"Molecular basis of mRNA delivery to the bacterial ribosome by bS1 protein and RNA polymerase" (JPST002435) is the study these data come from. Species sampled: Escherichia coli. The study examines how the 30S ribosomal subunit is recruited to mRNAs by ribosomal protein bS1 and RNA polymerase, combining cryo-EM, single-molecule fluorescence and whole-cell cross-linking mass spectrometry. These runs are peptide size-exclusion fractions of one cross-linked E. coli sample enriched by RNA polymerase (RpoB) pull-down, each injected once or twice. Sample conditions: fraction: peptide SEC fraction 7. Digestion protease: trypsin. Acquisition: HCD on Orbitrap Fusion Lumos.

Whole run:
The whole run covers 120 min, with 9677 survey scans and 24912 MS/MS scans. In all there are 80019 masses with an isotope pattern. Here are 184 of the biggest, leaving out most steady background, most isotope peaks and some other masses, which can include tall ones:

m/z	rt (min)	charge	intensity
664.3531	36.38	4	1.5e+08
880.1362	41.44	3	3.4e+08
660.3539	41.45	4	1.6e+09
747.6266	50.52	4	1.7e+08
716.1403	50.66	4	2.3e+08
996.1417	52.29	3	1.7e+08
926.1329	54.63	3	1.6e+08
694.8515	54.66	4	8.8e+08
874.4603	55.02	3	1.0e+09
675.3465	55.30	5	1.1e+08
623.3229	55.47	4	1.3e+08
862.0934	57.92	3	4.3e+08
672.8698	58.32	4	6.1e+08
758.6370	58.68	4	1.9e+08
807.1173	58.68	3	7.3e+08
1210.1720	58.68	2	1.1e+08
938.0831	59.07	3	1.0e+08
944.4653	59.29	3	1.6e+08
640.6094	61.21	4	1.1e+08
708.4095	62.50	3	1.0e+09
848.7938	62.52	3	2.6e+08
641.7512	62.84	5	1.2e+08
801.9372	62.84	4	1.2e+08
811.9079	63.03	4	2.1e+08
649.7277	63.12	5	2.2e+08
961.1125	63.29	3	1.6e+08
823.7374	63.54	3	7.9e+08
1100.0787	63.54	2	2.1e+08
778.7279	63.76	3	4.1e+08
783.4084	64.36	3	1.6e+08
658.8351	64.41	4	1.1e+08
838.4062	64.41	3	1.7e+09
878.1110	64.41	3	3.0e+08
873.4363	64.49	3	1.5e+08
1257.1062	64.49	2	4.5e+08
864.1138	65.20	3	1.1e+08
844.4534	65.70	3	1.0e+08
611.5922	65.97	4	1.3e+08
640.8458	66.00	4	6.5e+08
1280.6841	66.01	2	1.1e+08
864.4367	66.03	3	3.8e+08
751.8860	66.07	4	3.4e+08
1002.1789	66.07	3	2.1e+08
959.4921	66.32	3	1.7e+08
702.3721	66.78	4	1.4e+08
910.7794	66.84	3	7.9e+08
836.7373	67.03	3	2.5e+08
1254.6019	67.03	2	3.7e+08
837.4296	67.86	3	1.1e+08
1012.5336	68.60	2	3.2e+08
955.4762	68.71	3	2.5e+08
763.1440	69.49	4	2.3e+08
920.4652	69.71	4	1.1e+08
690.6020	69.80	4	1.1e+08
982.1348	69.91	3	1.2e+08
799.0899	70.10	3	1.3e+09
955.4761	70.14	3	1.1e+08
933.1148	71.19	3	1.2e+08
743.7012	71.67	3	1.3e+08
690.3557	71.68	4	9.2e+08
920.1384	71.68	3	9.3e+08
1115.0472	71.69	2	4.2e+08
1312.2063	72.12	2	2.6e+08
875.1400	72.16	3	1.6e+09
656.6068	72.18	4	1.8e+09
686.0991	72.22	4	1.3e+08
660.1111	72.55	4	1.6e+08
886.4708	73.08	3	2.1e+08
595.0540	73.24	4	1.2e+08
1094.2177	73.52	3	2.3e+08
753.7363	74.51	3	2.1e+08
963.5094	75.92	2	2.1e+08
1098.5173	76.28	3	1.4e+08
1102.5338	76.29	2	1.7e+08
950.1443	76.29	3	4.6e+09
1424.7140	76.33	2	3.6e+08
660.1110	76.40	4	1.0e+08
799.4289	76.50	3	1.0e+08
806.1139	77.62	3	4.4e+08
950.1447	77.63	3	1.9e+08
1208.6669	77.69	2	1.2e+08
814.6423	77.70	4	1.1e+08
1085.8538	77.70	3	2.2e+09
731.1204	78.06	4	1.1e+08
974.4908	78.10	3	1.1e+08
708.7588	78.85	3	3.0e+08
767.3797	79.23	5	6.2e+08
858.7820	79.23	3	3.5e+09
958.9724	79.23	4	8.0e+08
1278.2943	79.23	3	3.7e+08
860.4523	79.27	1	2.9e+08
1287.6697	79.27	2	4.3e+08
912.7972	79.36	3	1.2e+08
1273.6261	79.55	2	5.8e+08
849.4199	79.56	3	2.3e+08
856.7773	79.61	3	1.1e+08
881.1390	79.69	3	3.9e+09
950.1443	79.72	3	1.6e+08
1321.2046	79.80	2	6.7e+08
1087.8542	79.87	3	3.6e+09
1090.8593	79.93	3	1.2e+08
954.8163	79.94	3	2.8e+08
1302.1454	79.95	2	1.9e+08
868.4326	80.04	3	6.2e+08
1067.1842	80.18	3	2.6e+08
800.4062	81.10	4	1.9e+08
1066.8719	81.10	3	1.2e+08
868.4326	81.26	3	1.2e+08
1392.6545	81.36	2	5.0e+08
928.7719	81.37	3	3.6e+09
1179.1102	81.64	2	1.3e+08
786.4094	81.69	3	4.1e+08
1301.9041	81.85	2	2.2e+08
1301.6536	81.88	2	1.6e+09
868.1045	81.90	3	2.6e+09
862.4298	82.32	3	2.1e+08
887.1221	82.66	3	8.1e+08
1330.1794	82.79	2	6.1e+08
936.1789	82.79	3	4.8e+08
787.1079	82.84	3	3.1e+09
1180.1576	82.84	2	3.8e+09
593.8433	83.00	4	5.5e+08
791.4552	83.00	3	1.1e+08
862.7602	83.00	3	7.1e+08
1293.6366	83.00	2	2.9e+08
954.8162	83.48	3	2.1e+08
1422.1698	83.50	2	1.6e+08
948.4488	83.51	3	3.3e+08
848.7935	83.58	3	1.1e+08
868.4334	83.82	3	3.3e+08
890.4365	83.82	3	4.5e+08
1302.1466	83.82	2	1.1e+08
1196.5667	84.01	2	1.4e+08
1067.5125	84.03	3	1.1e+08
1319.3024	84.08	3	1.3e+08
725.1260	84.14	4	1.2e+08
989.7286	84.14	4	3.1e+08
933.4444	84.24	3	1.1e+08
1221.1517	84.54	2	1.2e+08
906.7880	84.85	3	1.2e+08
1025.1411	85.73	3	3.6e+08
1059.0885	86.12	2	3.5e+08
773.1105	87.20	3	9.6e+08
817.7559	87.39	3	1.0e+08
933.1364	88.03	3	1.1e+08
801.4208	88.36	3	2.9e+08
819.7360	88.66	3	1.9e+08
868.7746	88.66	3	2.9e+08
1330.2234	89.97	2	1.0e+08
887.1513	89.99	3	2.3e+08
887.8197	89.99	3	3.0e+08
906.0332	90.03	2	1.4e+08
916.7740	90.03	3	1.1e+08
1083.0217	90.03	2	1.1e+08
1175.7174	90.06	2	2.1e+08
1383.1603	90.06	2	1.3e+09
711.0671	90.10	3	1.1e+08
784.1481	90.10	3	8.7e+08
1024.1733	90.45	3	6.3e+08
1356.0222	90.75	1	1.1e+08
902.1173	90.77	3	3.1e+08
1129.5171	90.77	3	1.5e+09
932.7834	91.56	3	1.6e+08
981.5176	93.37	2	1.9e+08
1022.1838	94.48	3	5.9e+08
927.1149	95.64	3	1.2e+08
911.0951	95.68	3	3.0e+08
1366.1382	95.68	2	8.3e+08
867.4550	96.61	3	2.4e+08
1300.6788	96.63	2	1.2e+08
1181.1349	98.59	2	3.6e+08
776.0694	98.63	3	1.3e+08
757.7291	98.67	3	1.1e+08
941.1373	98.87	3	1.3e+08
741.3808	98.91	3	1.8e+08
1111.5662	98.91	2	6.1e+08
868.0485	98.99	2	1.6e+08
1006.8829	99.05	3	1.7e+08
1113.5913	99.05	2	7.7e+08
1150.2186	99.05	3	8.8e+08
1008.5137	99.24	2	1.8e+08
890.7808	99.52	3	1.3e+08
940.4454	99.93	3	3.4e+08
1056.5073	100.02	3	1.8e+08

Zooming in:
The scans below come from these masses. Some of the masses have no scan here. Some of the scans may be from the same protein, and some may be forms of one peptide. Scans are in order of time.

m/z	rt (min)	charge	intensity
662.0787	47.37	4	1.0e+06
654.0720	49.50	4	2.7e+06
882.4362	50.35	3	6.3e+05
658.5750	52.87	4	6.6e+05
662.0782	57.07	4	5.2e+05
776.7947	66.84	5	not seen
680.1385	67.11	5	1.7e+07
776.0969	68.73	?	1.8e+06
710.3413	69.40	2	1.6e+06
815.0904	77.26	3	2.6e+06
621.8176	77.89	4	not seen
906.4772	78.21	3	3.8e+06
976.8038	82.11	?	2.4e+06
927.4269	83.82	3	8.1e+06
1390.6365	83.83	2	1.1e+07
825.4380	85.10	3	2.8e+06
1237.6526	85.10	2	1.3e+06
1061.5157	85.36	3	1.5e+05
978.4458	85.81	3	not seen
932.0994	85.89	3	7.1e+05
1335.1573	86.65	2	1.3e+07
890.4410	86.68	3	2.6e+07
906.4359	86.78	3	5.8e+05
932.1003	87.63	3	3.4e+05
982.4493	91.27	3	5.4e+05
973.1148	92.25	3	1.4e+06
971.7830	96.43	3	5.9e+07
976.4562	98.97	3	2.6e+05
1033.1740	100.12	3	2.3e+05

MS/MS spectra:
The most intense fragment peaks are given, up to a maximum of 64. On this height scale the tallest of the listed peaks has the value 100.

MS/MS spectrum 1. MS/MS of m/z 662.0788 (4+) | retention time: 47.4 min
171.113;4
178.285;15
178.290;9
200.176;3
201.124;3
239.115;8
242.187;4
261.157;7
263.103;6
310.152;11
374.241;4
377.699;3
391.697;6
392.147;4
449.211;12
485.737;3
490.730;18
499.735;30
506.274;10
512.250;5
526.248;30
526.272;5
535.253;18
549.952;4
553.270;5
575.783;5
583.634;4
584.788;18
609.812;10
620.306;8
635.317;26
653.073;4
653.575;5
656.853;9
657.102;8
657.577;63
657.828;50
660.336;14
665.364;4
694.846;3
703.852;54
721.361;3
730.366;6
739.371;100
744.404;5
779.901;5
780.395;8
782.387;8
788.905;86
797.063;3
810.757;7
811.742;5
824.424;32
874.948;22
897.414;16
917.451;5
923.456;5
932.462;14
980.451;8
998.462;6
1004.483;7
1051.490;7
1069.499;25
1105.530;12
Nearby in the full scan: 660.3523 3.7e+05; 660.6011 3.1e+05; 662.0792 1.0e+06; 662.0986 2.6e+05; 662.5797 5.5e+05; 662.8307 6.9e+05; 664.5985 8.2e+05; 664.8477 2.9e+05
Matched peaks: -
Plausible peptides: unidentified

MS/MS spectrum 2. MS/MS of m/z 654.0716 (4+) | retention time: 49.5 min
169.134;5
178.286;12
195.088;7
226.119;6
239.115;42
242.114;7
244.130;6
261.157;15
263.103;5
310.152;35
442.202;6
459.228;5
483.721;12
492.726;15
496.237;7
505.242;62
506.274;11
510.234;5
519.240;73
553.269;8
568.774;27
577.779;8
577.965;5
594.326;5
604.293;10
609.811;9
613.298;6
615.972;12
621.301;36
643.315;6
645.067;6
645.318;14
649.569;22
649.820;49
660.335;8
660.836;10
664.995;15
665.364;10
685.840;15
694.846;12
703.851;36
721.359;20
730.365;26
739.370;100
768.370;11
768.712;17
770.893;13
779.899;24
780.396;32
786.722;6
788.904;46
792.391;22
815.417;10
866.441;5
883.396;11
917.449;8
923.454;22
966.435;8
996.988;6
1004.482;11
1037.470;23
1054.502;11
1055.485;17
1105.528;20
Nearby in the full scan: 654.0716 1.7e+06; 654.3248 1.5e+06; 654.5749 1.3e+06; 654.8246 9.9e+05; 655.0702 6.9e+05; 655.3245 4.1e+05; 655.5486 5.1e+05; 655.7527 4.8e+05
Matched peaks: {"261.157": "y2 +NK", "594.326": "y5 +GYI", "665.364": "y6 +A", "780.396": "y7 +D", "917.449": "y8 +H", "459.228": "y8++", "1004.482": "y9 +S", "1105.528": "y10 +T", "553.269": "y10++", "609.811": "y11++ +I", "660.335": "y12++ +T", "694.846": "y13++ +S[Dehydrated]", "730.365": "y14++ +A", "779.899": "y15++ +V", "815.417": "y16++ +A", "923.454": "y18++ +DT", "615.972": "y18+++", "996.988": "y19++ +F", "664.995": "y19+++", "1054.502": "y20++ +D", "768.712": "y22+++ +PV", "792.391": "y23+++ +A", "239.115": "b2 +TH", "310.152": "b3 +A", "506.274": "b5 +PV", "621.301": "b6 +D", "768.370": "b7 +F", "883.396": "b8 +D", "442.202": "b8++", "492.726": "b9++ +T", "1055.485": "b10 +A", "577.779": "b11++ +V", "613.298": "b12++ +A", "244.130": "y2-NH3", "685.840": "y13-H2O++", "721.359": "y14-H2O++", "770.893": "y15-H2O++", "966.435": "b9-H2O", "483.721": "b9-H2O++", "1037.470": "b10-H2O", "519.240": "b10-H2O++", "568.774": "b11-H2O++", "604.293": "b12-H2O++", "649.569": "parent-H2O++++", "649.820": "parent-NH3++++", "242.114": "int(AS[Dehydrated]T)", "263.103": "int(DF)", "660.836": "y12++ M+1"}
Plausible peptides:
- THAPVDFDTAVAS[Dehydrated]TITSHDAGYINK (0.60)
- THAPVDFDT[Dehydrated]AVASTITSHDAGYINK (0.15)
- THAPVDFDTAVAST[Dehydrated]ITSHDAGYINK (0.05)
- something else (0.20)
Same sequence; the site is what is uncertain.

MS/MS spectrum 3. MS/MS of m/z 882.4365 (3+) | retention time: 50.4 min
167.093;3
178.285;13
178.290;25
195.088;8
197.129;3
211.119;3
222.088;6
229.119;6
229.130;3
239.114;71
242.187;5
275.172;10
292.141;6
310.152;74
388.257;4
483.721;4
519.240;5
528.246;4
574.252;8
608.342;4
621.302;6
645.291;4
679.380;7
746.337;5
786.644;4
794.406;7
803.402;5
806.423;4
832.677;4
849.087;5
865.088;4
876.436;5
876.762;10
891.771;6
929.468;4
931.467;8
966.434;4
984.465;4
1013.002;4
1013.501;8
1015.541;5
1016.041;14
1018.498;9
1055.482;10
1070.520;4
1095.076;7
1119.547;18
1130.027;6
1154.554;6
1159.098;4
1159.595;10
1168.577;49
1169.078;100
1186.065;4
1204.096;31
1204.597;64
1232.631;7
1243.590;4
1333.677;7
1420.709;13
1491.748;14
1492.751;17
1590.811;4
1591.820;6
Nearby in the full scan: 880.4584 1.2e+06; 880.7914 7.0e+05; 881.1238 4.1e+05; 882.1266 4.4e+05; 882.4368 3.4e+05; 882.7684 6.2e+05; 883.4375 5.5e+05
Matched peaks: -
Plausible peptides: none found

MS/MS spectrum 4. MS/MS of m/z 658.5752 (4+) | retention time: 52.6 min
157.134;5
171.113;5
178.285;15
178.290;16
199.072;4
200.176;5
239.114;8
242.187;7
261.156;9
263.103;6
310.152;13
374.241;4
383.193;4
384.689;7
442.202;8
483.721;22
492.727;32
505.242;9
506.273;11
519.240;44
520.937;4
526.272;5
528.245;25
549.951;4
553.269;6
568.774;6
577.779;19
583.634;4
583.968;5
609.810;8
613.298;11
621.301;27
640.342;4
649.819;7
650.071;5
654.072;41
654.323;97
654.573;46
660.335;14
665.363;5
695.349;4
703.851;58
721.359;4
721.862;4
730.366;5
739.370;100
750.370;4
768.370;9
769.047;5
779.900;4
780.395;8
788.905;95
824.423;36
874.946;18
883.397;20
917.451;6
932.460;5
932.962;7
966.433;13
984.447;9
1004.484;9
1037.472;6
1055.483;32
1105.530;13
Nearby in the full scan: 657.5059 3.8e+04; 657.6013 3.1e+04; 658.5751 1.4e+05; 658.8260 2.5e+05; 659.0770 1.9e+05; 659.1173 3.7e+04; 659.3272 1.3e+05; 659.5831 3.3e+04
Matched peaks: {"261.156": "y2 +NK", "374.241": "y3 +I", "665.363": "y6 +AGY", "780.395": "y7 +D", "917.451": "y8 +H", "1004.484": "y9 +S", "1105.530": "y10 +T", "553.269": "y10++", "609.810": "y11++ +I", "660.335": "y12++ +T", "703.851": "y13++ +S", "739.370": "y14++ +A", "788.905": "y15++ +V", "526.272": "y15+++", "824.423": "y16++ +A", "549.951": "y16+++", "874.946": "y17++ +T", "583.634": "y17+++", "932.460": "y18++ +D", "239.114": "b2 +TH", "310.152": "b3 +A", "506.273": "b5 +PV", "621.301": "b6 +D", "768.370": "b7 +F", "384.689": "b7++", "883.397": "b8 +D", "442.202": "b8++", "984.447": "b9 +T", "492.727": "b9++", "1055.483": "b10 +A", "528.245": "b10++", "577.779": "b11++ +V", "613.298": "b12++ +A", "730.366": "y14-H2O++", "779.900": "y15-H2O++", "966.433": "b9-H2O", "483.721": "b9-H2O++", "1037.472": "b10-H2O", "519.240": "b10-H2O++", "568.774": "b11-H2O++", "654.072": "parent-H2O++++", "654.323": "parent-NH3++++", "171.113": "int(AV)", "263.103": "int(DF)", "383.193": "int(APVD)", "583.968": "y17+++ M+1", "654.573": "parent-NH3++++ M+1", "932.962": "y18++ M+1"}
Plausible peptides:
- THAPVDFDTAVASTITSHDAGYINK (0.99)

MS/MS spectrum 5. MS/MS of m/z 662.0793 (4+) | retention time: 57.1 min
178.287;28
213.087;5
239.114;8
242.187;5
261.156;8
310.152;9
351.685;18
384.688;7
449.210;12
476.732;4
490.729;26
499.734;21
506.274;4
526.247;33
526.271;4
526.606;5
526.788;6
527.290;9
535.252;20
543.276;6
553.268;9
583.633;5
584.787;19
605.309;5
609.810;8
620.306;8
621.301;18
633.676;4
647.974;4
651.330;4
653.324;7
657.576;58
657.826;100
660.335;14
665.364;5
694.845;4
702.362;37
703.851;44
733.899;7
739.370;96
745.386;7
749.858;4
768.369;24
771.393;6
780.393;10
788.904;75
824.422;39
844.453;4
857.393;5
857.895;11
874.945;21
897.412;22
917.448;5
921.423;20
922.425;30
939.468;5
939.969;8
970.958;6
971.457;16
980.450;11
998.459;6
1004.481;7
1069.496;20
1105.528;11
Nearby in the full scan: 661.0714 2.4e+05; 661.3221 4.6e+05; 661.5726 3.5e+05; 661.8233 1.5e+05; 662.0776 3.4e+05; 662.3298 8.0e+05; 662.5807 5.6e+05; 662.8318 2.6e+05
Matched peaks: -
Plausible peptides: unidentified

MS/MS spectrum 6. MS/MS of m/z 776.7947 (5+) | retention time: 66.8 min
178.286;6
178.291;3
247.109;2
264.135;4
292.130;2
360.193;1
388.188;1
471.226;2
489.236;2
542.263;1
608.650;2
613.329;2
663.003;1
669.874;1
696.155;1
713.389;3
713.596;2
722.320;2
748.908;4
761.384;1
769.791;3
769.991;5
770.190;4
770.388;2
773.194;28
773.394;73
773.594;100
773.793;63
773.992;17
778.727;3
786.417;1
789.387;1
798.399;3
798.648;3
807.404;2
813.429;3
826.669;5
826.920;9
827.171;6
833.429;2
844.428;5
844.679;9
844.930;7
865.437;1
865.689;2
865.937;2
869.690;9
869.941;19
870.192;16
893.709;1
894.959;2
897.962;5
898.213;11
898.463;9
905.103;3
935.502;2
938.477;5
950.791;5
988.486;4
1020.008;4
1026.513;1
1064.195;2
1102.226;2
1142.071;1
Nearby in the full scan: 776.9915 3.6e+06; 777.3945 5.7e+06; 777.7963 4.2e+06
Matched peaks: {"613.329": "y10++", "669.874": "y11++ +L", "713.389": "y12++ +S", "748.908": "y13++ +A", "813.429": "y14++ +E", "894.959": "y15++ +Y", "938.477": "y16++ +S", "1020.008": "y17++ +Y", "761.384": "y19+++ +DK", "905.103": "y22+++ +YMH", "950.791": "y23+++ +H", "988.486": "y24+++ +I", "1064.195": "y26+++ +NI", "292.130": "b2 +QY", "388.188": "b3-NH3", "489.236": "b4-NH3", "786.417": "b7-H2O", "264.135": "a2", "773.194": "parent-H2O^5", "773.394": "parent-NH3^5", "542.263": "int(KYSY)", "773.594": "parent-NH3^5 M+1", "773.793": "parent-NH3^5 M+2", "773.992": "parent-NH3^5 M+3"}
Plausible peptides:
- QYITALNIIHYMHDKYSYEASLMALHDRDVIR (0.90)

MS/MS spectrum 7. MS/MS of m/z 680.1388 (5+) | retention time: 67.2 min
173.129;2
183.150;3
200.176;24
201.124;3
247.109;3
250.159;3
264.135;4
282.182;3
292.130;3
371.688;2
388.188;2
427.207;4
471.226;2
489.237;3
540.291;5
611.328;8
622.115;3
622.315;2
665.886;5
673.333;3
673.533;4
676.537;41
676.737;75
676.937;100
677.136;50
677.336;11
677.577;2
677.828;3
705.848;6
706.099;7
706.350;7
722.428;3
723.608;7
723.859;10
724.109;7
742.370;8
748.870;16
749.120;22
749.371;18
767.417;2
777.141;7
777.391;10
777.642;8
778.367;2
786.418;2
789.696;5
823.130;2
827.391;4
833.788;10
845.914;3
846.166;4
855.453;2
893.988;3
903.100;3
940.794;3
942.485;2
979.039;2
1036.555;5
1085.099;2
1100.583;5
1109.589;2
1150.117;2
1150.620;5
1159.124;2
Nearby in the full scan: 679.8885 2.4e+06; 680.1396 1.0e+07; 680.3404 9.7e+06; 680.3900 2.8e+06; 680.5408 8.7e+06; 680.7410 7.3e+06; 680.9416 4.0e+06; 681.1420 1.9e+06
Relative to scan 6, the neutral mass is about 483.28 Da lighter. Recurring here: scan 6's b2. Shifted by that mass, divided by the ion's charge: scan 6's y10++ to 371.688 (y6++ here), y17++ to 778.367 (y13++ here), y23+++ to 789.696 (y19+++ here), y24+++ to 827.391 (y20+++ here), y26+++ to 903.100 (y22+++ here).
Matched peaks: {"427.207": "y3 +HDR", "540.291": "y4 +L", "611.328": "y5 +A", "742.370": "y6 +M", "371.688": "y6++", "855.453": "y7 +L", "942.485": "y8 +S", "778.367": "y13++", "789.696": "y19+++", "827.391": "y20+++ +I", "903.100": "y22+++ +NI", "940.794": "y23+++ +L", "292.130": "b2 +QY", "388.188": "b3-NH3", "489.237": "b4-NH3", "786.418": "b7-H2O", "1150.620": "b10-NH3", "264.135": "a2", "676.537": "parent-H2O^5", "676.737": "parent-NH3^5", "676.937": "parent-NH3^5 M+1", "677.136": "parent-NH3^5 M+2", "677.336": "parent-NH3^5 M+3"}
Plausible peptides:
- QYITALNIIHYMHDKYSYEASLMALHDR (0.90)

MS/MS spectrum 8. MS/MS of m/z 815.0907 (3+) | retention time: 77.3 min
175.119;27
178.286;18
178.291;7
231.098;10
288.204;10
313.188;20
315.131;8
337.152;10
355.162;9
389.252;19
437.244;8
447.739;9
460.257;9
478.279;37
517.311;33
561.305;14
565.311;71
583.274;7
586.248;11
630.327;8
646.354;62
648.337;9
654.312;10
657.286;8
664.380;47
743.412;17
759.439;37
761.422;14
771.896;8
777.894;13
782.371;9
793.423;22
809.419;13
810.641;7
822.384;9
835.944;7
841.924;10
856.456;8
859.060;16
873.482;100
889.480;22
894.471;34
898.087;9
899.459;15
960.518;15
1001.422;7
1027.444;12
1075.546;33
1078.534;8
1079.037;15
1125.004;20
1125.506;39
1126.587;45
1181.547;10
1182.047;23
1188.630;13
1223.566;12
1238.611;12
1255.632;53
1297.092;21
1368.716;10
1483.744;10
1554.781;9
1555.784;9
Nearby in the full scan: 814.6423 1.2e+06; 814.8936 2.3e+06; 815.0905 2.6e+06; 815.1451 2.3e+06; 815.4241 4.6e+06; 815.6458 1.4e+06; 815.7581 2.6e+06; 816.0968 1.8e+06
Matched peaks: {"175.119": "y1 +R", "288.204": "y2 +I", "389.252": "y3 +T", "517.311": "y4 +Q", "646.354": "y5 +E", "759.439": "y6 +L", "873.482": "y7 +N", "437.244": "y7++", "1126.587": "y10 +N[Ammonia-loss]GV", "1255.632": "y11 +E", "1368.716": "y12 +L", "1483.744": "y13 +D", "1554.781": "y14 +A", "777.894": "y14++", "841.924": "y15++ +Q", "313.188": "b3 +LAQ", "460.257": "b4 +F", "561.305": "b5 +T", "648.337": "b6 +S", "761.422": "b7 +L", "889.480": "b8 +Q", "960.518": "b9 +A", "1075.546": "b10 +D", "1188.630": "b11 +L", "856.456": "y7-NH3", "1238.611": "y11-NH3", "630.327": "b6-H2O", "743.412": "b7-H2O", "809.419": "parent-NH3+++", "315.131": "int(QAD)", "1555.784": "y14 M+1"}
Plausible peptides:
- LAQFTSLQADLEN[Ammonia-loss]GVNLEQTIR (0.70)
- something else (0.30)

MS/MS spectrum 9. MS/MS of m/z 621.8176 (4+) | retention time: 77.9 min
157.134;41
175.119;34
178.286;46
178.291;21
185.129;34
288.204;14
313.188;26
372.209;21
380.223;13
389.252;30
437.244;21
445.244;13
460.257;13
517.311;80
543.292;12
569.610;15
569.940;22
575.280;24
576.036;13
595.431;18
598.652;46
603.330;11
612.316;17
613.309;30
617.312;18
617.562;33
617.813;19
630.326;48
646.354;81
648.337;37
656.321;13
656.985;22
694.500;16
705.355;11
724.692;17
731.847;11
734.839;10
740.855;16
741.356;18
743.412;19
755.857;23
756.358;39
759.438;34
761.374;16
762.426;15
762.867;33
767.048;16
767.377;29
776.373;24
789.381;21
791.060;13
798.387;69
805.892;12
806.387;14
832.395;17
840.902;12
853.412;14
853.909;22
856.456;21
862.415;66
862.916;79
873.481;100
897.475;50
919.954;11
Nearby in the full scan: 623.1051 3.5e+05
Matched peaks: {"175.119": "y1 +R", "288.204": "y2 +I", "389.252": "y3 +T", "517.311": "y4 +Q", "646.354": "y5 +E", "759.438": "y6 +L", "380.223": "y6++", "873.481": "y7 +N", "437.244": "y7++", "705.355": "y12++", "762.867": "y13++ +D", "798.387": "y14++ +A", "862.415": "y15++ +Q", "185.129": "b2 +LA", "313.188": "b3 +Q", "460.257": "b4 +F", "648.337": "b6 +TS", "856.456": "y7-NH3", "789.381": "y14-H2O++", "853.412": "y15-H2O++", "853.909": "y15-NH3++", "543.292": "b5-H2O", "630.326": "b6-H2O", "743.412": "b7-H2O", "157.134": "a2", "617.312": "parent-H2O++++", "617.562": "parent-NH3++++", "617.813": "parent-NH3++++ M+1", "862.916": "y15++ M+1"}
Plausible peptides:
- LAQFTSLQADLENGVNLEQTIR and an aluminium ion in place of three protons (+23.958 Da), position not fixed by the fragments (0.90)

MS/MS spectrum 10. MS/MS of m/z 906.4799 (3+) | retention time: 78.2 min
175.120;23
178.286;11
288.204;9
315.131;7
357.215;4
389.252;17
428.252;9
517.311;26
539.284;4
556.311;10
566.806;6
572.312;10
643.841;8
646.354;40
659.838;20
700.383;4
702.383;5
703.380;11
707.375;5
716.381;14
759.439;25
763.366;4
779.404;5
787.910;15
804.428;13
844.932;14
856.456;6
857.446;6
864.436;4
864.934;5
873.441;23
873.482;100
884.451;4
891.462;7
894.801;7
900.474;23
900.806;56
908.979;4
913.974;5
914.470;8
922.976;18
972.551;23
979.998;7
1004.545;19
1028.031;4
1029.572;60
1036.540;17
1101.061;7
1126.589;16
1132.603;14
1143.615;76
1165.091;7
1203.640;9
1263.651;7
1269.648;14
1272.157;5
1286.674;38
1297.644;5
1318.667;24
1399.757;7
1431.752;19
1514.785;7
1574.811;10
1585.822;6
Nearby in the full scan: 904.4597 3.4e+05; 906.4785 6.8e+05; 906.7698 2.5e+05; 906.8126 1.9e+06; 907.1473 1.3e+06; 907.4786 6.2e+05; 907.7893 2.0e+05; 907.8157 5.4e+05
Against scan 9, the neutral mass is about 233.18 Da heavier. Shared peaks include that scan's y1, y2, y3, y4, y5, y6 and y7.
Matched peaks: {"175.120": "y1 +R", "288.204": "y2 +I", "389.252": "y3 +T", "517.311": "y4 +Q", "646.354": "y5 +E", "759.439": "y6 +L", "873.482": "y7 +N", "972.551": "y8 +V", "1029.572": "y9 +G", "1143.615": "y10 +N", "572.312": "y10++", "1286.674": "y11 +E[Methyl]", "643.841": "y11++", "1399.757": "y12 +L", "700.383": "y12++", "1514.785": "y13 +D", "1585.822": "y14 +A", "857.446": "y15++ +Q", "357.215": "b3 +DKL", "428.252": "b4 +A", "556.311": "b5 +Q", "703.380": "b6 +F", "804.428": "b7 +T", "891.462": "b8 +S", "1004.545": "b9 +L", "1132.603": "b10 +Q", "566.806": "b10++", "1203.640": "b11 +A", "1318.667": "b12 +D", "659.838": "b12++", "1431.752": "b13 +L", "716.381": "b13++", "1574.811": "b14 +E[Methyl]", "787.910": "b14++", "844.932": "b15++ +N", "873.441": "b16++ +G", "922.976": "b17++ +V", "979.998": "b18++ +N", "1036.540": "b19++ +L", "1101.061": "b20++ +E", "1165.091": "b21++ +Q", "1272.157": "b23++ +TI", "856.456": "y7-NH3", "1126.589": "y10-NH3", "1269.648": "y11-NH3", "539.284": "b5-NH3", "707.375": "b13-H2O++", "864.436": "b16-H2O++", "864.934": "b16-NH3++", "914.470": "b17-NH3++", "1028.031": "b19-NH3++", "1263.651": "b23-NH3++", "900.474": "parent-H2O+++", "900.806": "parent-NH3+++", "315.131": "int(QAD)"}
Plausible peptides:
- DKLAQFTSLQADLE[Methyl]NGVNLEQTIR (0.90)

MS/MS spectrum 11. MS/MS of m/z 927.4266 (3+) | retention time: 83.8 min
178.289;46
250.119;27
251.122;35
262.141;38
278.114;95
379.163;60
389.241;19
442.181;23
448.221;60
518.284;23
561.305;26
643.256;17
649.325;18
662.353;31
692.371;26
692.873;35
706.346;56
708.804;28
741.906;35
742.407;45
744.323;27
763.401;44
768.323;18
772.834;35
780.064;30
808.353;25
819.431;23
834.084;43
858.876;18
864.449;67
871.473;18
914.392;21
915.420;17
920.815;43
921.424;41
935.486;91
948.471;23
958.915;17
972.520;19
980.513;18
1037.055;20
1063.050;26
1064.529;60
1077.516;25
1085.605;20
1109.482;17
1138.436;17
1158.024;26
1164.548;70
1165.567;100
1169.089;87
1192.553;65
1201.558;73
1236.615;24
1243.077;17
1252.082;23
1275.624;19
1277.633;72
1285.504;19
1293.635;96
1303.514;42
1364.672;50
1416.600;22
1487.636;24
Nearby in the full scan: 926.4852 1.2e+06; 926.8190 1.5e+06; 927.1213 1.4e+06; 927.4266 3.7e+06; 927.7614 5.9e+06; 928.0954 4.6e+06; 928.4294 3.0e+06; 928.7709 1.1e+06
Matched peaks: {"262.141": "y2 +DK", "448.221": "y3 +W", "561.305": "y4 +L", "662.353": "y5 +T", "763.401": "y6 +T", "864.449": "y7 +T", "935.486": "y8 +A", "1064.529": "y9 +E", "1165.567": "y10 +T", "1236.615": "y11 +A", "1293.635": "y12 +G", "1364.672": "y13 +A", "1201.558": "y22++", "1252.082": "y23++ +T", "278.114": "b2 +NY", "379.163": "b3 +T", "768.323": "b6 +PYE", "1303.514": "b11", "1416.600": "b12 +L", "1487.636": "b13 +A", "1275.624": "y12-H2O", "1192.553": "y22-H2O++", "1243.077": "y23-H2O++", "1138.436": "b10-H2O", "1285.504": "b11-H2O", "250.119": "a2", "921.424": "parent-H2O+++"}
Plausible peptides:
- NYTPYEGDESFLAGATEATTTLWDK (0.99)
Probable co-eluting peptide: KAMLQDIATLTGGTVISEEIGMELEK/3 at m/z 926.48, with y3 389.241, y4 518.284, y5 649.325, y6 706.346, y7 819.431, b8 871.473, y8 948.471, b9 972.520, y9 1077.516, b10 1085.605, y10 1164.548, y11 1277.633

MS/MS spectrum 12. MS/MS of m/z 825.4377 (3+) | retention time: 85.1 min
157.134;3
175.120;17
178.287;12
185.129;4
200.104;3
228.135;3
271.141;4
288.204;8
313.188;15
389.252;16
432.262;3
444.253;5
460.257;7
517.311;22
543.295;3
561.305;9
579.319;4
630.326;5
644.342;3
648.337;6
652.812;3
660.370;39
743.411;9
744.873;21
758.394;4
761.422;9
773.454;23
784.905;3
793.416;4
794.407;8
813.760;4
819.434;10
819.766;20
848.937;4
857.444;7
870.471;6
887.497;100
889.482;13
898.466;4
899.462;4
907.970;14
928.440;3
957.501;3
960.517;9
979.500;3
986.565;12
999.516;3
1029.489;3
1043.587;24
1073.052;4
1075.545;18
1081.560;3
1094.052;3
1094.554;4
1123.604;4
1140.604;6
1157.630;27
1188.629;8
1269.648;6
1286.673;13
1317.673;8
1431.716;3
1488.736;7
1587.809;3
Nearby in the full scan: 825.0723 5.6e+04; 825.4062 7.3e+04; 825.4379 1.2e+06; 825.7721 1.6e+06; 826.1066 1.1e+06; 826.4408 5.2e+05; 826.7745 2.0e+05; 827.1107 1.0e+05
Relative to scan 10, the neutral mass is about 243.13 Da lighter. Recurring here: that scan's y1, y2, y3, y4, y11 and y15++. Moved by the same mass: that scan's b4 to 185.129 (b2 here), b5 to 313.188 (b3 here), b6 to 460.257 (b4 here), b7 to 561.305 (b5 here), b8 to 648.337 (b6 here).
Matched peaks: {"175.120": "y1 +R", "288.204": "y2 +I", "389.252": "y3 +T", "517.311": "y4 +Q", "660.370": "y5 +E[Methyl]", "773.454": "y6 +L", "887.497": "y7 +N", "444.253": "y7++", "986.565": "y8 +V", "1043.587": "y9 +G", "1157.630": "y10 +N", "579.319": "y10++", "1286.673": "y11 +E", "793.416": "y14++ +ADL", "857.444": "y15++ +Q", "957.501": "y17++ +SL", "1081.560": "y19++ +FT", "185.129": "b2 +LA", "313.188": "b3 +Q", "460.257": "b4 +F", "561.305": "b5 +T", "648.337": "b6 +S", "761.422": "b7 +L", "889.482": "b8 +Q", "960.517": "b9 +A", "1075.545": "b10 +D", "1188.629": "b11 +L", "1317.673": "b12 +E", "1431.716": "b13 +N", "1488.736": "b14 +G", "1587.809": "b15 +V", "870.471": "y7-NH3", "1140.604": "y10-NH3", "1269.648": "y11-NH3", "784.905": "y14-NH3++", "848.937": "y15-NH3++", "999.516": "y18-NH3++", "1073.052": "y19-NH3++", "543.295": "b5-H2O", "630.326": "b6-H2O", "743.411": "b7-H2O", "157.134": "a2", "432.262": "a4", "819.434": "parent-H2O+++", "819.766": "parent-NH3+++", "200.104": "int(AQ)", "228.135": "int(NL)", "271.141": "int(NGV)"}
Plausible peptides:
- LAQFTSLQADLENGVNLE[Methyl]QTIR (0.90)

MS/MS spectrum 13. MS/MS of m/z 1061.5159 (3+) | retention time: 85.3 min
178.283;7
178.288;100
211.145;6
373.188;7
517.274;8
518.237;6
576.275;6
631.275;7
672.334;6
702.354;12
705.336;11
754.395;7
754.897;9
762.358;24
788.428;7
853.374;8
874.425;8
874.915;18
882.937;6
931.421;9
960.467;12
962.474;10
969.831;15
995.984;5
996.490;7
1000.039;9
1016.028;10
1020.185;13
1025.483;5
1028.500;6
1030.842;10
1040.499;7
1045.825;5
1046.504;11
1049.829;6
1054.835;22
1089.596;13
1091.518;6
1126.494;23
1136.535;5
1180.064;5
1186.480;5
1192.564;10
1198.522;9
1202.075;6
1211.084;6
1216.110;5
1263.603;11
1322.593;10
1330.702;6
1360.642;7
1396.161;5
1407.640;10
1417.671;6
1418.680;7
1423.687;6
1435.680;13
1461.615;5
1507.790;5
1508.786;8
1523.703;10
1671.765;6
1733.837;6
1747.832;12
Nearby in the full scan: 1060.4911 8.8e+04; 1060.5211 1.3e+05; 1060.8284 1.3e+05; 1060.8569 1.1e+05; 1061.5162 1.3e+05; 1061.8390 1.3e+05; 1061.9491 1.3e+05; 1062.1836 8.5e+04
Matched peaks: {"517.274": "y5", "705.336": "y7 +GM", "762.358": "y8 +G", "962.474": "y10 +SI", "1091.518": "y11 +E", "1192.564": "y12 +T", "1263.603": "y13 +A", "1523.703": "b13", "1733.837": "b15 +PI", "960.467": "b16++ +W", "995.984": "b17++ +A", "1046.504": "b18++ +T", "1211.084": "b21++ +ESI", "1418.680": "b26++", "1202.075": "b21-H2O++", "996.490": "b17++ M+1"}
Plausible peptides:
- LRTPEYDELFSGDPIWATESIGGMGLDGR (0.90)

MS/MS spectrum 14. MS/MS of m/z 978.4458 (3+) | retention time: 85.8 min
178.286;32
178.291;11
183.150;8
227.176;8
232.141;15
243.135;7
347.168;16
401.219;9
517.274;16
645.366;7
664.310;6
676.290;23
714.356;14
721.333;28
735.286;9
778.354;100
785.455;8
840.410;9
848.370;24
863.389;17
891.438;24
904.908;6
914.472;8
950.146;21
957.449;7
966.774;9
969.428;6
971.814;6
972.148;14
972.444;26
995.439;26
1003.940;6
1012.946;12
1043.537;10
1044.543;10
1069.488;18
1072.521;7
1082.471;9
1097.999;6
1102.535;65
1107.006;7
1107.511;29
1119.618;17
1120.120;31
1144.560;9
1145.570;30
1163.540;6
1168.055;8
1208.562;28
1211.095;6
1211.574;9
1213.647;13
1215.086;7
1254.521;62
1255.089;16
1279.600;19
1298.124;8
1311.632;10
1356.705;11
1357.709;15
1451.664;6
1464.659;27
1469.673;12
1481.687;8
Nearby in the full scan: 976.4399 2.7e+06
Matched peaks: {"232.141": "y2 +GR", "347.168": "y3 +D", "517.274": "y5 +GL", "664.310": "y6 +M[Oxidation]", "721.333": "y7 +G", "778.354": "y8 +G", "891.438": "y9 +I", "1107.511": "y11 +ES", "1208.562": "y12 +T", "1279.600": "y13 +A", "1469.673": "y14 +W[Trp->Kynurenin]", "840.410": "y16++ +PI", "735.286": "b6", "848.370": "b7 +L", "995.439": "b8 +F", "1082.471": "b9 +S", "1254.521": "b11 +GD", "1464.659": "b13 +PI", "714.356": "y8-CH4SO", "914.472": "y10-CH4SO", "1144.560": "y12-CH4SO", "1451.664": "y14-H2O", "972.444": "parent-H2O+++", "243.135": "int(EL)", "401.219": "int(PIW[Trp->Kynurenin])"}
Plausible peptides:
- TPEYDELFSGDPIW[Trp->Kynurenin]ATESIGGM[Oxidation]GLDGR (0.90)

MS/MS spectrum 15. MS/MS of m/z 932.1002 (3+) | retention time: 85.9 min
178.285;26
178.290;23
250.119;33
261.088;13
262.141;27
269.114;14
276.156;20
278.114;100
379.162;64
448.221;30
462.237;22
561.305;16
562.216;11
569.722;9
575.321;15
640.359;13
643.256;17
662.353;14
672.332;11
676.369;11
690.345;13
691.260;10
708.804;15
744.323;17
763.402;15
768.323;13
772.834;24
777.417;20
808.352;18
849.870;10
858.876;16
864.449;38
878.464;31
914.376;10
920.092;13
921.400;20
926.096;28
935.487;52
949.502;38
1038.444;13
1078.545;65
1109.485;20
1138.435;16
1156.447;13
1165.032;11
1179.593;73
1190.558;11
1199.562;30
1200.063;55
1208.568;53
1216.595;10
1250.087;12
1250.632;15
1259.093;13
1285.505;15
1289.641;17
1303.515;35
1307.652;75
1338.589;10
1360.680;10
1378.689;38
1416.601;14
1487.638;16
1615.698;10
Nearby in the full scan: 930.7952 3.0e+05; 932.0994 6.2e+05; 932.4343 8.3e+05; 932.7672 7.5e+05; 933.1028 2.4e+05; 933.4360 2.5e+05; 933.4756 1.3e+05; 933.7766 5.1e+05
Against scan 11, this peptide measures about 14.02 Da heavier. The peaks in common include that scan's b13, y2, y3, y4, y5, y6, y7 and y8. Shifted by that mass: scan 11's y9 to 1078.545, y10 to 1179.593, y11 to 1250.632, y12 to 1307.652, y13 to 1378.689.
Matched peaks: {"262.141": "y2 +DK", "448.221": "y3 +W", "561.305": "y4 +L", "662.353": "y5 +T", "763.402": "y6 +T", "864.449": "y7 +T", "935.487": "y8 +A", "1078.545": "y9 +E[Methyl]", "1179.593": "y10 +T", "1250.632": "y11 +A", "1307.652": "y12 +G", "1378.689": "y13 +A", "1208.568": "y22++", "1259.093": "y23++ +T", "278.114": "b2 +NY", "379.162": "b3 +T", "768.323": "b6 +PYE", "1156.447": "b10", "1303.515": "b11 +F", "1416.601": "b12 +L", "1487.638": "b13 +A", "1615.698": "b15 +GA", "1289.641": "y12-H2O", "1360.680": "y13-H2O", "1199.562": "y22-H2O++", "1200.063": "y22-NH3++", "1250.087": "y23-H2O++", "261.088": "b2-NH3", "1138.435": "b10-H2O", "1285.505": "b11-H2O", "250.119": "a2", "926.096": "parent-H2O+++", "562.216": "int(PYEGD)", "691.260": "int(PYEGDE)"}
Plausible peptides:
- NYTPYEGDESFLAGATE[Methyl]ATTTLWDK (0.75)
- NYTPYEGDESFLAGATEATTTLWD[Methyl]K (0.10)
- something else (0.15)
Same sequence; the site is what is uncertain.

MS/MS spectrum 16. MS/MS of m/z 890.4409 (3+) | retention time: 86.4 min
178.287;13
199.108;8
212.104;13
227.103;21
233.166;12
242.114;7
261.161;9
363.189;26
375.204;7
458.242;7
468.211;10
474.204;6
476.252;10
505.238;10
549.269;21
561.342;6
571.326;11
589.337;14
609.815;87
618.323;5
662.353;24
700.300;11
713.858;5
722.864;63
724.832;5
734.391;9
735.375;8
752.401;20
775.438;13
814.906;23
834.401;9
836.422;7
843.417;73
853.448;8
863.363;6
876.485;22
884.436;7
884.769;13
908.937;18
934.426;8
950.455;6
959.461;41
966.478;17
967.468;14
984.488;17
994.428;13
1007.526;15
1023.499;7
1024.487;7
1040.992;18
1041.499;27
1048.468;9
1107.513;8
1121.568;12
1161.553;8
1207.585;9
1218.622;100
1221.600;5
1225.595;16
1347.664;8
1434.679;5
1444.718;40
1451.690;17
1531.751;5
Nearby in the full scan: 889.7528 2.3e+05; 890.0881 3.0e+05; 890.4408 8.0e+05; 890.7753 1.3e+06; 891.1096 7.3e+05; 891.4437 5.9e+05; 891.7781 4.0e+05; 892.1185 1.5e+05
Matched peaks: {"363.189": "y3 +SEK", "549.269": "y4 +W", "662.353": "y5 +L", "775.438": "y6 +I", "876.485": "y7 +T", "1007.526": "y8 +M", "1121.568": "y9 +N", "1218.622": "y10 +P", "609.815": "y10++", "1347.664": "y11 +E", "1444.718": "y12 +P", "722.864": "y12++", "1531.751": "y13 +S", "814.906": "y14++ +P", "843.417": "y15++ +G", "908.937": "y16++ +M", "959.461": "y17++ +T", "1040.992": "y18++ +Y", "261.161": "b2 +FL", "375.204": "b3 +N", "476.252": "b4 +T", "589.337": "b5 +L", "752.401": "b6 +Y", "853.448": "b7 +T", "984.488": "b8 +M", "1225.595": "b11 +GPS", "1451.690": "b13 +PE", "713.858": "y12-H2O++", "950.455": "y17-H2O++", "458.242": "b4-H2O", "571.326": "b5-H2O", "734.391": "b6-H2O", "735.375": "b6-NH3", "836.422": "b7-NH3", "966.478": "b8-H2O", "967.468": "b8-NH3", "1023.499": "b9-H2O", "1024.487": "b9-NH3", "1207.585": "b11-H2O", "233.166": "a2", "561.342": "a5", "884.436": "parent-H2O+++", "884.769": "parent-NH3+++", "199.108": "int(PE-CO)", "212.104": "int(PN)", "227.103": "int(PE)", "242.114": "int(GPS)", "1041.499": "y18++ M+1"}
Plausible peptides:
- FLNTLYTMGPSPEPNMTILWSEK (0.99)
Probable co-eluting peptide: AAAWFAEEDTGAQVLLC[Carbamidomethyl]SEIGSEGR/3 at m/z 889.75, with y5 505.238, y6 618.323, y8 834.401, y9 994.428, y10 1107.513

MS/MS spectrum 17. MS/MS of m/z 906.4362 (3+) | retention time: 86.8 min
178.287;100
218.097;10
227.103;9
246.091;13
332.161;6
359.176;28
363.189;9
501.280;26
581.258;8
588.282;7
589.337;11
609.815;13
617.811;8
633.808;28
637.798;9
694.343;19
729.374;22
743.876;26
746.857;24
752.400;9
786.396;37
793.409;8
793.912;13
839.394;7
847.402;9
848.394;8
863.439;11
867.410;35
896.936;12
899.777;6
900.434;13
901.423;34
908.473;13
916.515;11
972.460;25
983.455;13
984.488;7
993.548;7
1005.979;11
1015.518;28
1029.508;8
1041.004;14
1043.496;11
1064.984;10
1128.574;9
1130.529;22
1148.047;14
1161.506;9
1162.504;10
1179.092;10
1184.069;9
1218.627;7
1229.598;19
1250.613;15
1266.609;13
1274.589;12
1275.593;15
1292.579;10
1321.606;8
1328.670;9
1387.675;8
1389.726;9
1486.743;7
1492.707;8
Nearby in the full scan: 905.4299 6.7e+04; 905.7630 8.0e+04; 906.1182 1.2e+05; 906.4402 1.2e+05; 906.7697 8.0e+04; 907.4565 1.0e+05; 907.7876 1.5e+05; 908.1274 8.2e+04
Matched peaks: {"363.189": "y3 +SEK", "581.258": "y4 +W[Dioxidation]", "694.343": "y5 +L", "908.473": "y7 +TI", "1266.609": "y10 +PNM[Oxidation]", "633.808": "y10++", "1492.707": "y12 +PE", "746.857": "y12++", "867.410": "y15++ +GPS", "983.455": "y17++ +TM", "1064.984": "y18++ +Y", "589.337": "b5", "752.400": "b6 +Y", "984.488": "b8 +TM", "900.434": "parent-H2O+++"}
Plausible peptides:
- FLNTLYTMGPSPEPNM[Oxidation]TILW[Dioxidation]SEK (0.40)
- something else (0.60)

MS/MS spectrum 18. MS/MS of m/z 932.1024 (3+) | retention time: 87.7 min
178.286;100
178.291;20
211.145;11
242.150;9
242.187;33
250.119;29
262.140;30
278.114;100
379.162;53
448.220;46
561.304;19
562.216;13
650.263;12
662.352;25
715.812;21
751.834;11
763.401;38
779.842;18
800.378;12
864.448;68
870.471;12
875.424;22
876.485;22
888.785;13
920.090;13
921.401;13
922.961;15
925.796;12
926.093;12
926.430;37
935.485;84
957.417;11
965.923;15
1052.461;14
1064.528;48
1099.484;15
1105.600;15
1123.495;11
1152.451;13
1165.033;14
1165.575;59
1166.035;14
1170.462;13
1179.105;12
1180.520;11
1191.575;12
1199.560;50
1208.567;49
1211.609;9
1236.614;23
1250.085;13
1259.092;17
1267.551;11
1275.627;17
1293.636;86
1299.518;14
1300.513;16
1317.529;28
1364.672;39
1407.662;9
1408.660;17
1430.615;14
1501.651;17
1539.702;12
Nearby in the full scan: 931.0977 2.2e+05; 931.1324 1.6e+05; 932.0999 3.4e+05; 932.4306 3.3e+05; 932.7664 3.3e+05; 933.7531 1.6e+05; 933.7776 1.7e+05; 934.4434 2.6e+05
Matched peaks: {"262.140": "y2 +DK", "448.220": "y3 +W", "561.304": "y4 +L", "662.352": "y5 +T", "763.401": "y6 +T", "864.448": "y7 +T", "935.485": "y8 +A", "1064.528": "y9 +E", "1165.575": "y10 +T", "1236.614": "y11 +A", "1293.636": "y12 +G", "1364.672": "y13 +A", "1208.567": "y22++", "1259.092": "y23++ +T", "278.114": "b2 +NY", "379.162": "b3 +T", "1170.462": "b10", "1317.529": "b11 +F", "1430.615": "b12 +L", "1501.651": "b13 +A", "1275.627": "y12-H2O", "1199.560": "y22-H2O++", "1250.085": "y23-H2O++", "1152.451": "b10-H2O", "1299.518": "b11-H2O", "1300.513": "b11-NH3", "250.119": "a2", "926.093": "parent-H2O+++", "926.430": "parent-NH3+++", "242.150": "int(LAG)", "562.216": "int(PYEGD)"}
Plausible peptides:
- NYTPYEGDE[Methyl]SFLAGATEATTTLWDK (0.35)
- NYTPYE[Methyl]GDESFLAGATEATTTLWDK (0.35)
- NYTPYEGD[Methyl]ESFLAGATEATTTLWDK (0.15)
- something else (0.15)
Same sequence; the site is what is uncertain.

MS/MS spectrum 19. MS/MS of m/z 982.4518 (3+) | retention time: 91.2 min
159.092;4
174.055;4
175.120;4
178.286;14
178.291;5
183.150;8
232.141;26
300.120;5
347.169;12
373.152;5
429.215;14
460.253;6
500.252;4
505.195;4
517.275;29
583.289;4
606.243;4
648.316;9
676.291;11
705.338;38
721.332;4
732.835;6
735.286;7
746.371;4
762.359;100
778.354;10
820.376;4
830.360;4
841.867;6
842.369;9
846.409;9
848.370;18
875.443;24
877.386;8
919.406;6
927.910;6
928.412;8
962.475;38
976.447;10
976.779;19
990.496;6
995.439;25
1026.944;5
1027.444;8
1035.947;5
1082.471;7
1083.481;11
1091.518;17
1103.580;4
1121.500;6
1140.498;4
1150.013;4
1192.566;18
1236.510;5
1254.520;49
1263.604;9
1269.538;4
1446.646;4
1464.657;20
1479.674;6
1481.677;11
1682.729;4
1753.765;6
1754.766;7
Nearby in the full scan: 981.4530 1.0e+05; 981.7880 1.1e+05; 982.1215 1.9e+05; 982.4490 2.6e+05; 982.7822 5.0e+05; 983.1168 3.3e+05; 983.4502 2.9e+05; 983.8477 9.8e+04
Compared with scan 13, the neutral mass is about 237.19 Da lighter. Shared peaks include scan 13's y5, y7, y8, y10, y11, y12 and y13.
Matched peaks: {"175.120": "y1 +R", "232.141": "y2 +G", "347.169": "y3 +D", "460.253": "y4 +L", "517.275": "y5 +G", "648.316": "y6 +M", "705.338": "y7 +G", "762.359": "y8 +G", "875.443": "y9 +I", "962.475": "y10 +S", "1091.518": "y11 +E", "1192.566": "y12 +T", "1263.604": "y13 +A", "1481.677": "y14 +W[Dioxidation]", "846.409": "y16++ +PI", "606.243": "b5", "735.286": "b6 +E", "848.370": "b7 +L", "995.439": "b8 +F", "1082.471": "b9 +S", "1254.520": "b11 +GD", "1464.657": "b13 +PI", "1682.729": "b14 +W[Dioxidation]", "1753.765": "b15 +A", "500.252": "y5-NH3", "830.360": "b7-H2O", "1236.510": "b11-H2O", "1446.646": "b13-H2O", "820.376": "a7", "976.447": "parent-H2O+++", "976.779": "parent-NH3+++", "429.215": "int(PIW[Dioxidation])", "505.195": "int(PEYD)", "159.092": "imm. W", "1754.766": "b15 M+1"}
Plausible peptides:
- TPEYDELFSGDPIW[Dioxidation]ATESIGGMGLDGR (0.85)
- something else (0.15)

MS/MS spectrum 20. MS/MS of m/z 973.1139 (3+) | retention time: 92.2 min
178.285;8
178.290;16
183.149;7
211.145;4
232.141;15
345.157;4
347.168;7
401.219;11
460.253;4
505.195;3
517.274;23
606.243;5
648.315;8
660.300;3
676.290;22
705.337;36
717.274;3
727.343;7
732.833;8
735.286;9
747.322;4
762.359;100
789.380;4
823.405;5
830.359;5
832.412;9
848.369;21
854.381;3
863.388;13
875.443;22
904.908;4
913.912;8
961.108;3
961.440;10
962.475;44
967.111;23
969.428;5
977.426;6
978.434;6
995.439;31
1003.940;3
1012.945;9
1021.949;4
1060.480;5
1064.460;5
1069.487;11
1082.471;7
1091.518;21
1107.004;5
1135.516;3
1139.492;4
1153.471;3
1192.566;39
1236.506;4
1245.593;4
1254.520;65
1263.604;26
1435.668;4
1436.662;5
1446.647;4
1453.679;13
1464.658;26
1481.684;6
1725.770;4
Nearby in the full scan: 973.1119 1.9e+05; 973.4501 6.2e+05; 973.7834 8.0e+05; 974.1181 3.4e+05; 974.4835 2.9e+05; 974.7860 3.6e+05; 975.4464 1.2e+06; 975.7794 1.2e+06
Against scan 14, the neutral mass is about 16.00 Da lighter. The peaks in common include scan 14's b7, b8, b9, b11, b13, y2, y3 and y5. Moved by the same mass: that scan's y6 to 648.315, y7 to 705.337, y8 to 762.359, y9 to 875.443, y11 to 1091.518.
Matched peaks: {"232.141": "y2 +GR", "347.168": "y3 +D", "460.253": "y4 +L", "517.274": "y5 +G", "648.315": "y6 +M", "705.337": "y7 +G", "762.359": "y8 +G", "875.443": "y9 +I", "962.475": "y10 +S", "1091.518": "y11 +E", "1192.566": "y12 +T", "1263.604": "y13 +A", "1453.679": "y14 +W[Trp->Kynurenin]", "727.343": "y14++", "832.412": "y16++ +PI", "606.243": "b5", "735.286": "b6 +E", "848.369": "b7 +L", "995.439": "b8 +F", "1082.471": "b9 +S", "1139.492": "b10 +G", "1254.520": "b11 +D", "1464.658": "b13 +PI", "1725.770": "b15 +W[Trp->Kynurenin]A", "1245.593": "y13-H2O", "1435.668": "y14-H2O", "1436.662": "y14-NH3", "823.405": "y16-H2O++", "717.274": "b6-H2O", "830.359": "b7-H2O", "977.426": "b8-H2O", "1064.460": "b9-H2O", "1236.506": "b11-H2O", "1446.647": "b13-H2O", "967.111": "parent-H2O+++", "183.149": "int(PI-CO)", "211.145": "int(PI)", "401.219": "int(PIW[Trp->Kynurenin])", "505.195": "int(PEYD)", "747.322": "int(PEYDEL)", "978.434": "b8-H2O M+1"}
Plausible peptides:
- TPEYDELFSGDPIW[Trp->Kynurenin]ATESIGGMGLDGR (0.85)
- something else (0.15)

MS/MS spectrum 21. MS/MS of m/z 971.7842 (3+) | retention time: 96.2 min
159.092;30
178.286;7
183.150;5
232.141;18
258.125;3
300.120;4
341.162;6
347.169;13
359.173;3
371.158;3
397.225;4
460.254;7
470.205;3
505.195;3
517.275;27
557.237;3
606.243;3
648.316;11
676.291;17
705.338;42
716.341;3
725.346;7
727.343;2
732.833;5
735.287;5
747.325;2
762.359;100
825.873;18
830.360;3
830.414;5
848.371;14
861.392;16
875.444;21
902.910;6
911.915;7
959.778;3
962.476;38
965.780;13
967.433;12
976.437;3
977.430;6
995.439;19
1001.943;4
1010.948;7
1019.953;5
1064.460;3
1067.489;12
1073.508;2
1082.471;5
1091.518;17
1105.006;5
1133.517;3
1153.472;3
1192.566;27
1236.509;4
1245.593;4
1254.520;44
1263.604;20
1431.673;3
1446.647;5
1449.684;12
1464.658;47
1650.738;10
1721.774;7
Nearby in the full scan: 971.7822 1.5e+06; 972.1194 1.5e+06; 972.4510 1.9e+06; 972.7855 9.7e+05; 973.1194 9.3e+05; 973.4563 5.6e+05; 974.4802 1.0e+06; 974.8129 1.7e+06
Compared with scan 20, this peptide measures about 3.99 Da lighter. The peaks in common include that scan's y6, y7, y8, y9, y10, y11, y12 and y13. Shifted by that mass, divided by the ion's charge: scan 20's b15 to 1721.774, y14 to 1449.684, y14++ to 725.346, y16++ to 830.414.
Matched peaks: {"232.141": "y2 +GR", "347.169": "y3 +D", "460.254": "y4 +L", "517.275": "y5 +G", "648.316": "y6 +M", "705.338": "y7 +G", "762.359": "y8 +G", "875.444": "y9 +I", "962.476": "y10 +S", "1091.518": "y11 +E", "1192.566": "y12 +T", "1263.604": "y13 +A", "1449.684": "y14 +W", "725.346": "y14++", "830.414": "y16++ +PI", "606.243": "b5", "735.287": "b6 +E", "848.371": "b7 +L", "995.439": "b8 +F", "1082.471": "b9 +S", "1254.520": "b11 +GD", "1464.658": "b13 +PI", "1650.738": "b14 +W", "1721.774": "b15 +A", "1073.508": "y11-H2O", "1245.593": "y13-H2O", "1431.673": "y14-H2O", "716.341": "y14-H2O++", "830.360": "b7-H2O", "977.430": "b8-H2O", "1064.460": "b9-H2O", "1236.509": "b11-H2O", "1446.647": "b13-H2O", "965.780": "parent-H2O+++", "258.125": "int(WA)", "341.162": "int(WAT-H2O)", "359.173": "int(WAT)", "397.225": "int(PIW)", "505.195": "int(PEYD)", "747.325": "int(PEYDEL)", "159.092": "imm. W"}
Plausible peptides:
- TPEYDELFSGDPIWATESIGGMGLDGR (0.90)
- PTEYDELFSGDPIWATESIGGMGLDGR (0.10)
The order of two neighbouring residues is in doubt.

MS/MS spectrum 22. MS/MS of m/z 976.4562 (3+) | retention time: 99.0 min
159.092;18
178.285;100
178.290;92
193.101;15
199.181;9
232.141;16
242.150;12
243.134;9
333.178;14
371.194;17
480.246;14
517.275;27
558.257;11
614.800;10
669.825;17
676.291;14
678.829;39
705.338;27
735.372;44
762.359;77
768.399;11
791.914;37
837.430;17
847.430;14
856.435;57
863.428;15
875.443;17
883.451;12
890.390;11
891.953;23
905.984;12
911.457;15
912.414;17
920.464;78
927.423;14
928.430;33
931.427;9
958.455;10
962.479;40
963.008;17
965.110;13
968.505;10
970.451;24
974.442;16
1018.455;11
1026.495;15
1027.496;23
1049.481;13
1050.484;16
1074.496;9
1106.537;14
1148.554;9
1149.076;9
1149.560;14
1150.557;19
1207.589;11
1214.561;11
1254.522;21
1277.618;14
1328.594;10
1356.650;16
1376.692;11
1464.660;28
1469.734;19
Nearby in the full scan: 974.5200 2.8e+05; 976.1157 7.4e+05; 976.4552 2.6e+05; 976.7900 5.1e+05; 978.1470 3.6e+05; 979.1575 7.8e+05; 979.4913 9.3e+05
Matched peaks: {"232.141": "y2 +GR", "517.275": "y5 +GLD", "705.338": "y7 +GM", "762.359": "y8 +G", "875.443": "y9 +I", "962.479": "y10 +S", "1277.618": "y13 +ATE[Methyl]", "837.430": "y16++ +PIW", "1254.522": "b11", "1464.660": "b13 +PI", "958.455": "y19-NH3++", "970.451": "parent-H2O+++", "159.092": "imm. W"}
Plausible peptides:
- TPEYDELFSGDPIWATE[Methyl]SIGGMGLDGR (0.35)
- something else (0.65)

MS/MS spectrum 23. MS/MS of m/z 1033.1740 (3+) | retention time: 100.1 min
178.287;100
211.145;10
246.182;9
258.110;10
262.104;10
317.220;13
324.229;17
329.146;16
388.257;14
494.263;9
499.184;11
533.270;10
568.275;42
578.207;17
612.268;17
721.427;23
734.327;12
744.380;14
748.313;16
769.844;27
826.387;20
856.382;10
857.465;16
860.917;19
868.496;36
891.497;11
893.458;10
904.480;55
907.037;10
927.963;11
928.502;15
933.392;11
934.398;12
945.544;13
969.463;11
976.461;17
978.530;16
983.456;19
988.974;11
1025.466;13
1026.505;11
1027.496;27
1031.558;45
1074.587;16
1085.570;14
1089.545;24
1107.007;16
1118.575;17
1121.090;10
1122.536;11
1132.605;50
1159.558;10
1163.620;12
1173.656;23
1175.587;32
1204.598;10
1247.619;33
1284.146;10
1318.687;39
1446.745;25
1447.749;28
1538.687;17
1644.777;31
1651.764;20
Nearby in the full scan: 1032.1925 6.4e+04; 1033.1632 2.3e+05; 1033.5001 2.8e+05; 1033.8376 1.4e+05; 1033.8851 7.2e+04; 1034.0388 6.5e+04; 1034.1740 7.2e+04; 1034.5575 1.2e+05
Matched peaks: {"246.182": "y2 +VK", "317.220": "y3 +A", "388.257": "y4 +A", "721.427": "y7 +GYL", "868.496": "y8 +F", "1031.558": "y9 +Y", "1132.605": "y10 +T", "1318.687": "y11 +W", "1446.745": "y12 +Q", "499.184": "b4", "612.268": "b5 +I", "1025.466": "b10", "1538.687": "b15", "1651.764": "b16 +I", "1027.496": "parent-NH3+++", "329.146": "int(AQE)", "1447.749": "y12 M+1"}
Plausible peptides:
- YGYDISGPATNAQEAIQWTYFGYLAAVK (0.90)

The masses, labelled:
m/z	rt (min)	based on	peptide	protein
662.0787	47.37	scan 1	no label	-
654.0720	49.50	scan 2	THAPVDFDTAVAS[Dehydrated]TITSHDAGYINK (uncertain)	pflB, if the peptide is right
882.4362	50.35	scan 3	no label	-
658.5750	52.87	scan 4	THAPVDFDTAVASTITSHDAGYINK	pflB
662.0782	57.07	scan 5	no label	-
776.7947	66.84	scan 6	QYITALNIIHYMHDKYSYEASLMALHDRDVIR	pflB
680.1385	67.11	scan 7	QYITALNIIHYMHDKYSYEASLMALHDR	pflB
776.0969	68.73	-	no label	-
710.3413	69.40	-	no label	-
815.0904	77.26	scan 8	LAQFTSLQADLEN[Ammonia-loss]GVNLEQTIR (uncertain)	pflB, if the peptide is right
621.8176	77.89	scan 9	LAQFTSLQADLENGVNLEQTIR with an aluminium ion in place of three protons (+23.958 Da) (unlocalised)	pflB
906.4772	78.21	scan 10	DKLAQFTSLQADLE[Methyl]NGVNLEQTIR	pflB
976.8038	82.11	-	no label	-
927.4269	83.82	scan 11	NYTPYEGDESFLAGATEATTTLWDK	pflB
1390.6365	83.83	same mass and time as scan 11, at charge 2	NYTPYEGDESFLAGATEATTTLWDK	pflB
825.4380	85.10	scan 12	LAQFTSLQADLENGVNLE[Methyl]QTIR	pflB
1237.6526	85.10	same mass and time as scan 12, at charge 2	LAQFTSLQADLENGVNLE[Methyl]QTIR	pflB
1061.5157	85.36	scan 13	LRTPEYDELFSGDPIWATESIGGMGLDGR	pflB
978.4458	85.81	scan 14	TPEYDELFSGDPIW[Trp->Kynurenin]ATESIGGM[Oxidation]GLDGR	pflB
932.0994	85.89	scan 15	NYTPYEGDESFLAGATE[Methyl]ATTTLWDK (site uncertain)	pflB
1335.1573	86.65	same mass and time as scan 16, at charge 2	FLNTLYTMGPSPEPNMTILWSEK	pflB
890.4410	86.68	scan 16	FLNTLYTMGPSPEPNMTILWSEK	pflB
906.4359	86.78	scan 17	FLNTLYTMGPSPEPNM[Oxidation]TILW[Dioxidation]SEK (only a guess)	pflB, if the peptide is right
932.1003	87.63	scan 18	NYTPYEGDE[Methyl]SFLAGATEATTTLWDK (site uncertain)	pflB
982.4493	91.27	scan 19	TPEYDELFSGDPIW[Dioxidation]ATESIGGMGLDGR	pflB
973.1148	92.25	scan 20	TPEYDELFSGDPIW[Trp->Kynurenin]ATESIGGMGLDGR	pflB
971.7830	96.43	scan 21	TPEYDELFSGDPIWATESIGGMGLDGR	pflB
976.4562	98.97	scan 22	TPEYDELFSGDPIWATE[Methyl]SIGGMGLDGR (only a guess)	pflB, if the peptide is right
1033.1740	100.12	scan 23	YGYDISGPATNAQEAIQWTYFGYLAAVK	pflB

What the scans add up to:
- Scans 4, 6, 7, 9, 10, 11, 12, 13, 14, 15, 16, 18, 19, 20, 21 and 23: 10 peptides of Formate acetyltransferase 1 (pflB, P09373). These scans cover residues 33-57, 68-92, 196-219, 241-268, 319-347, 357-379 and 490-521 of its 760 residues. Scans 2, 8, 17 and 22 may belong here too.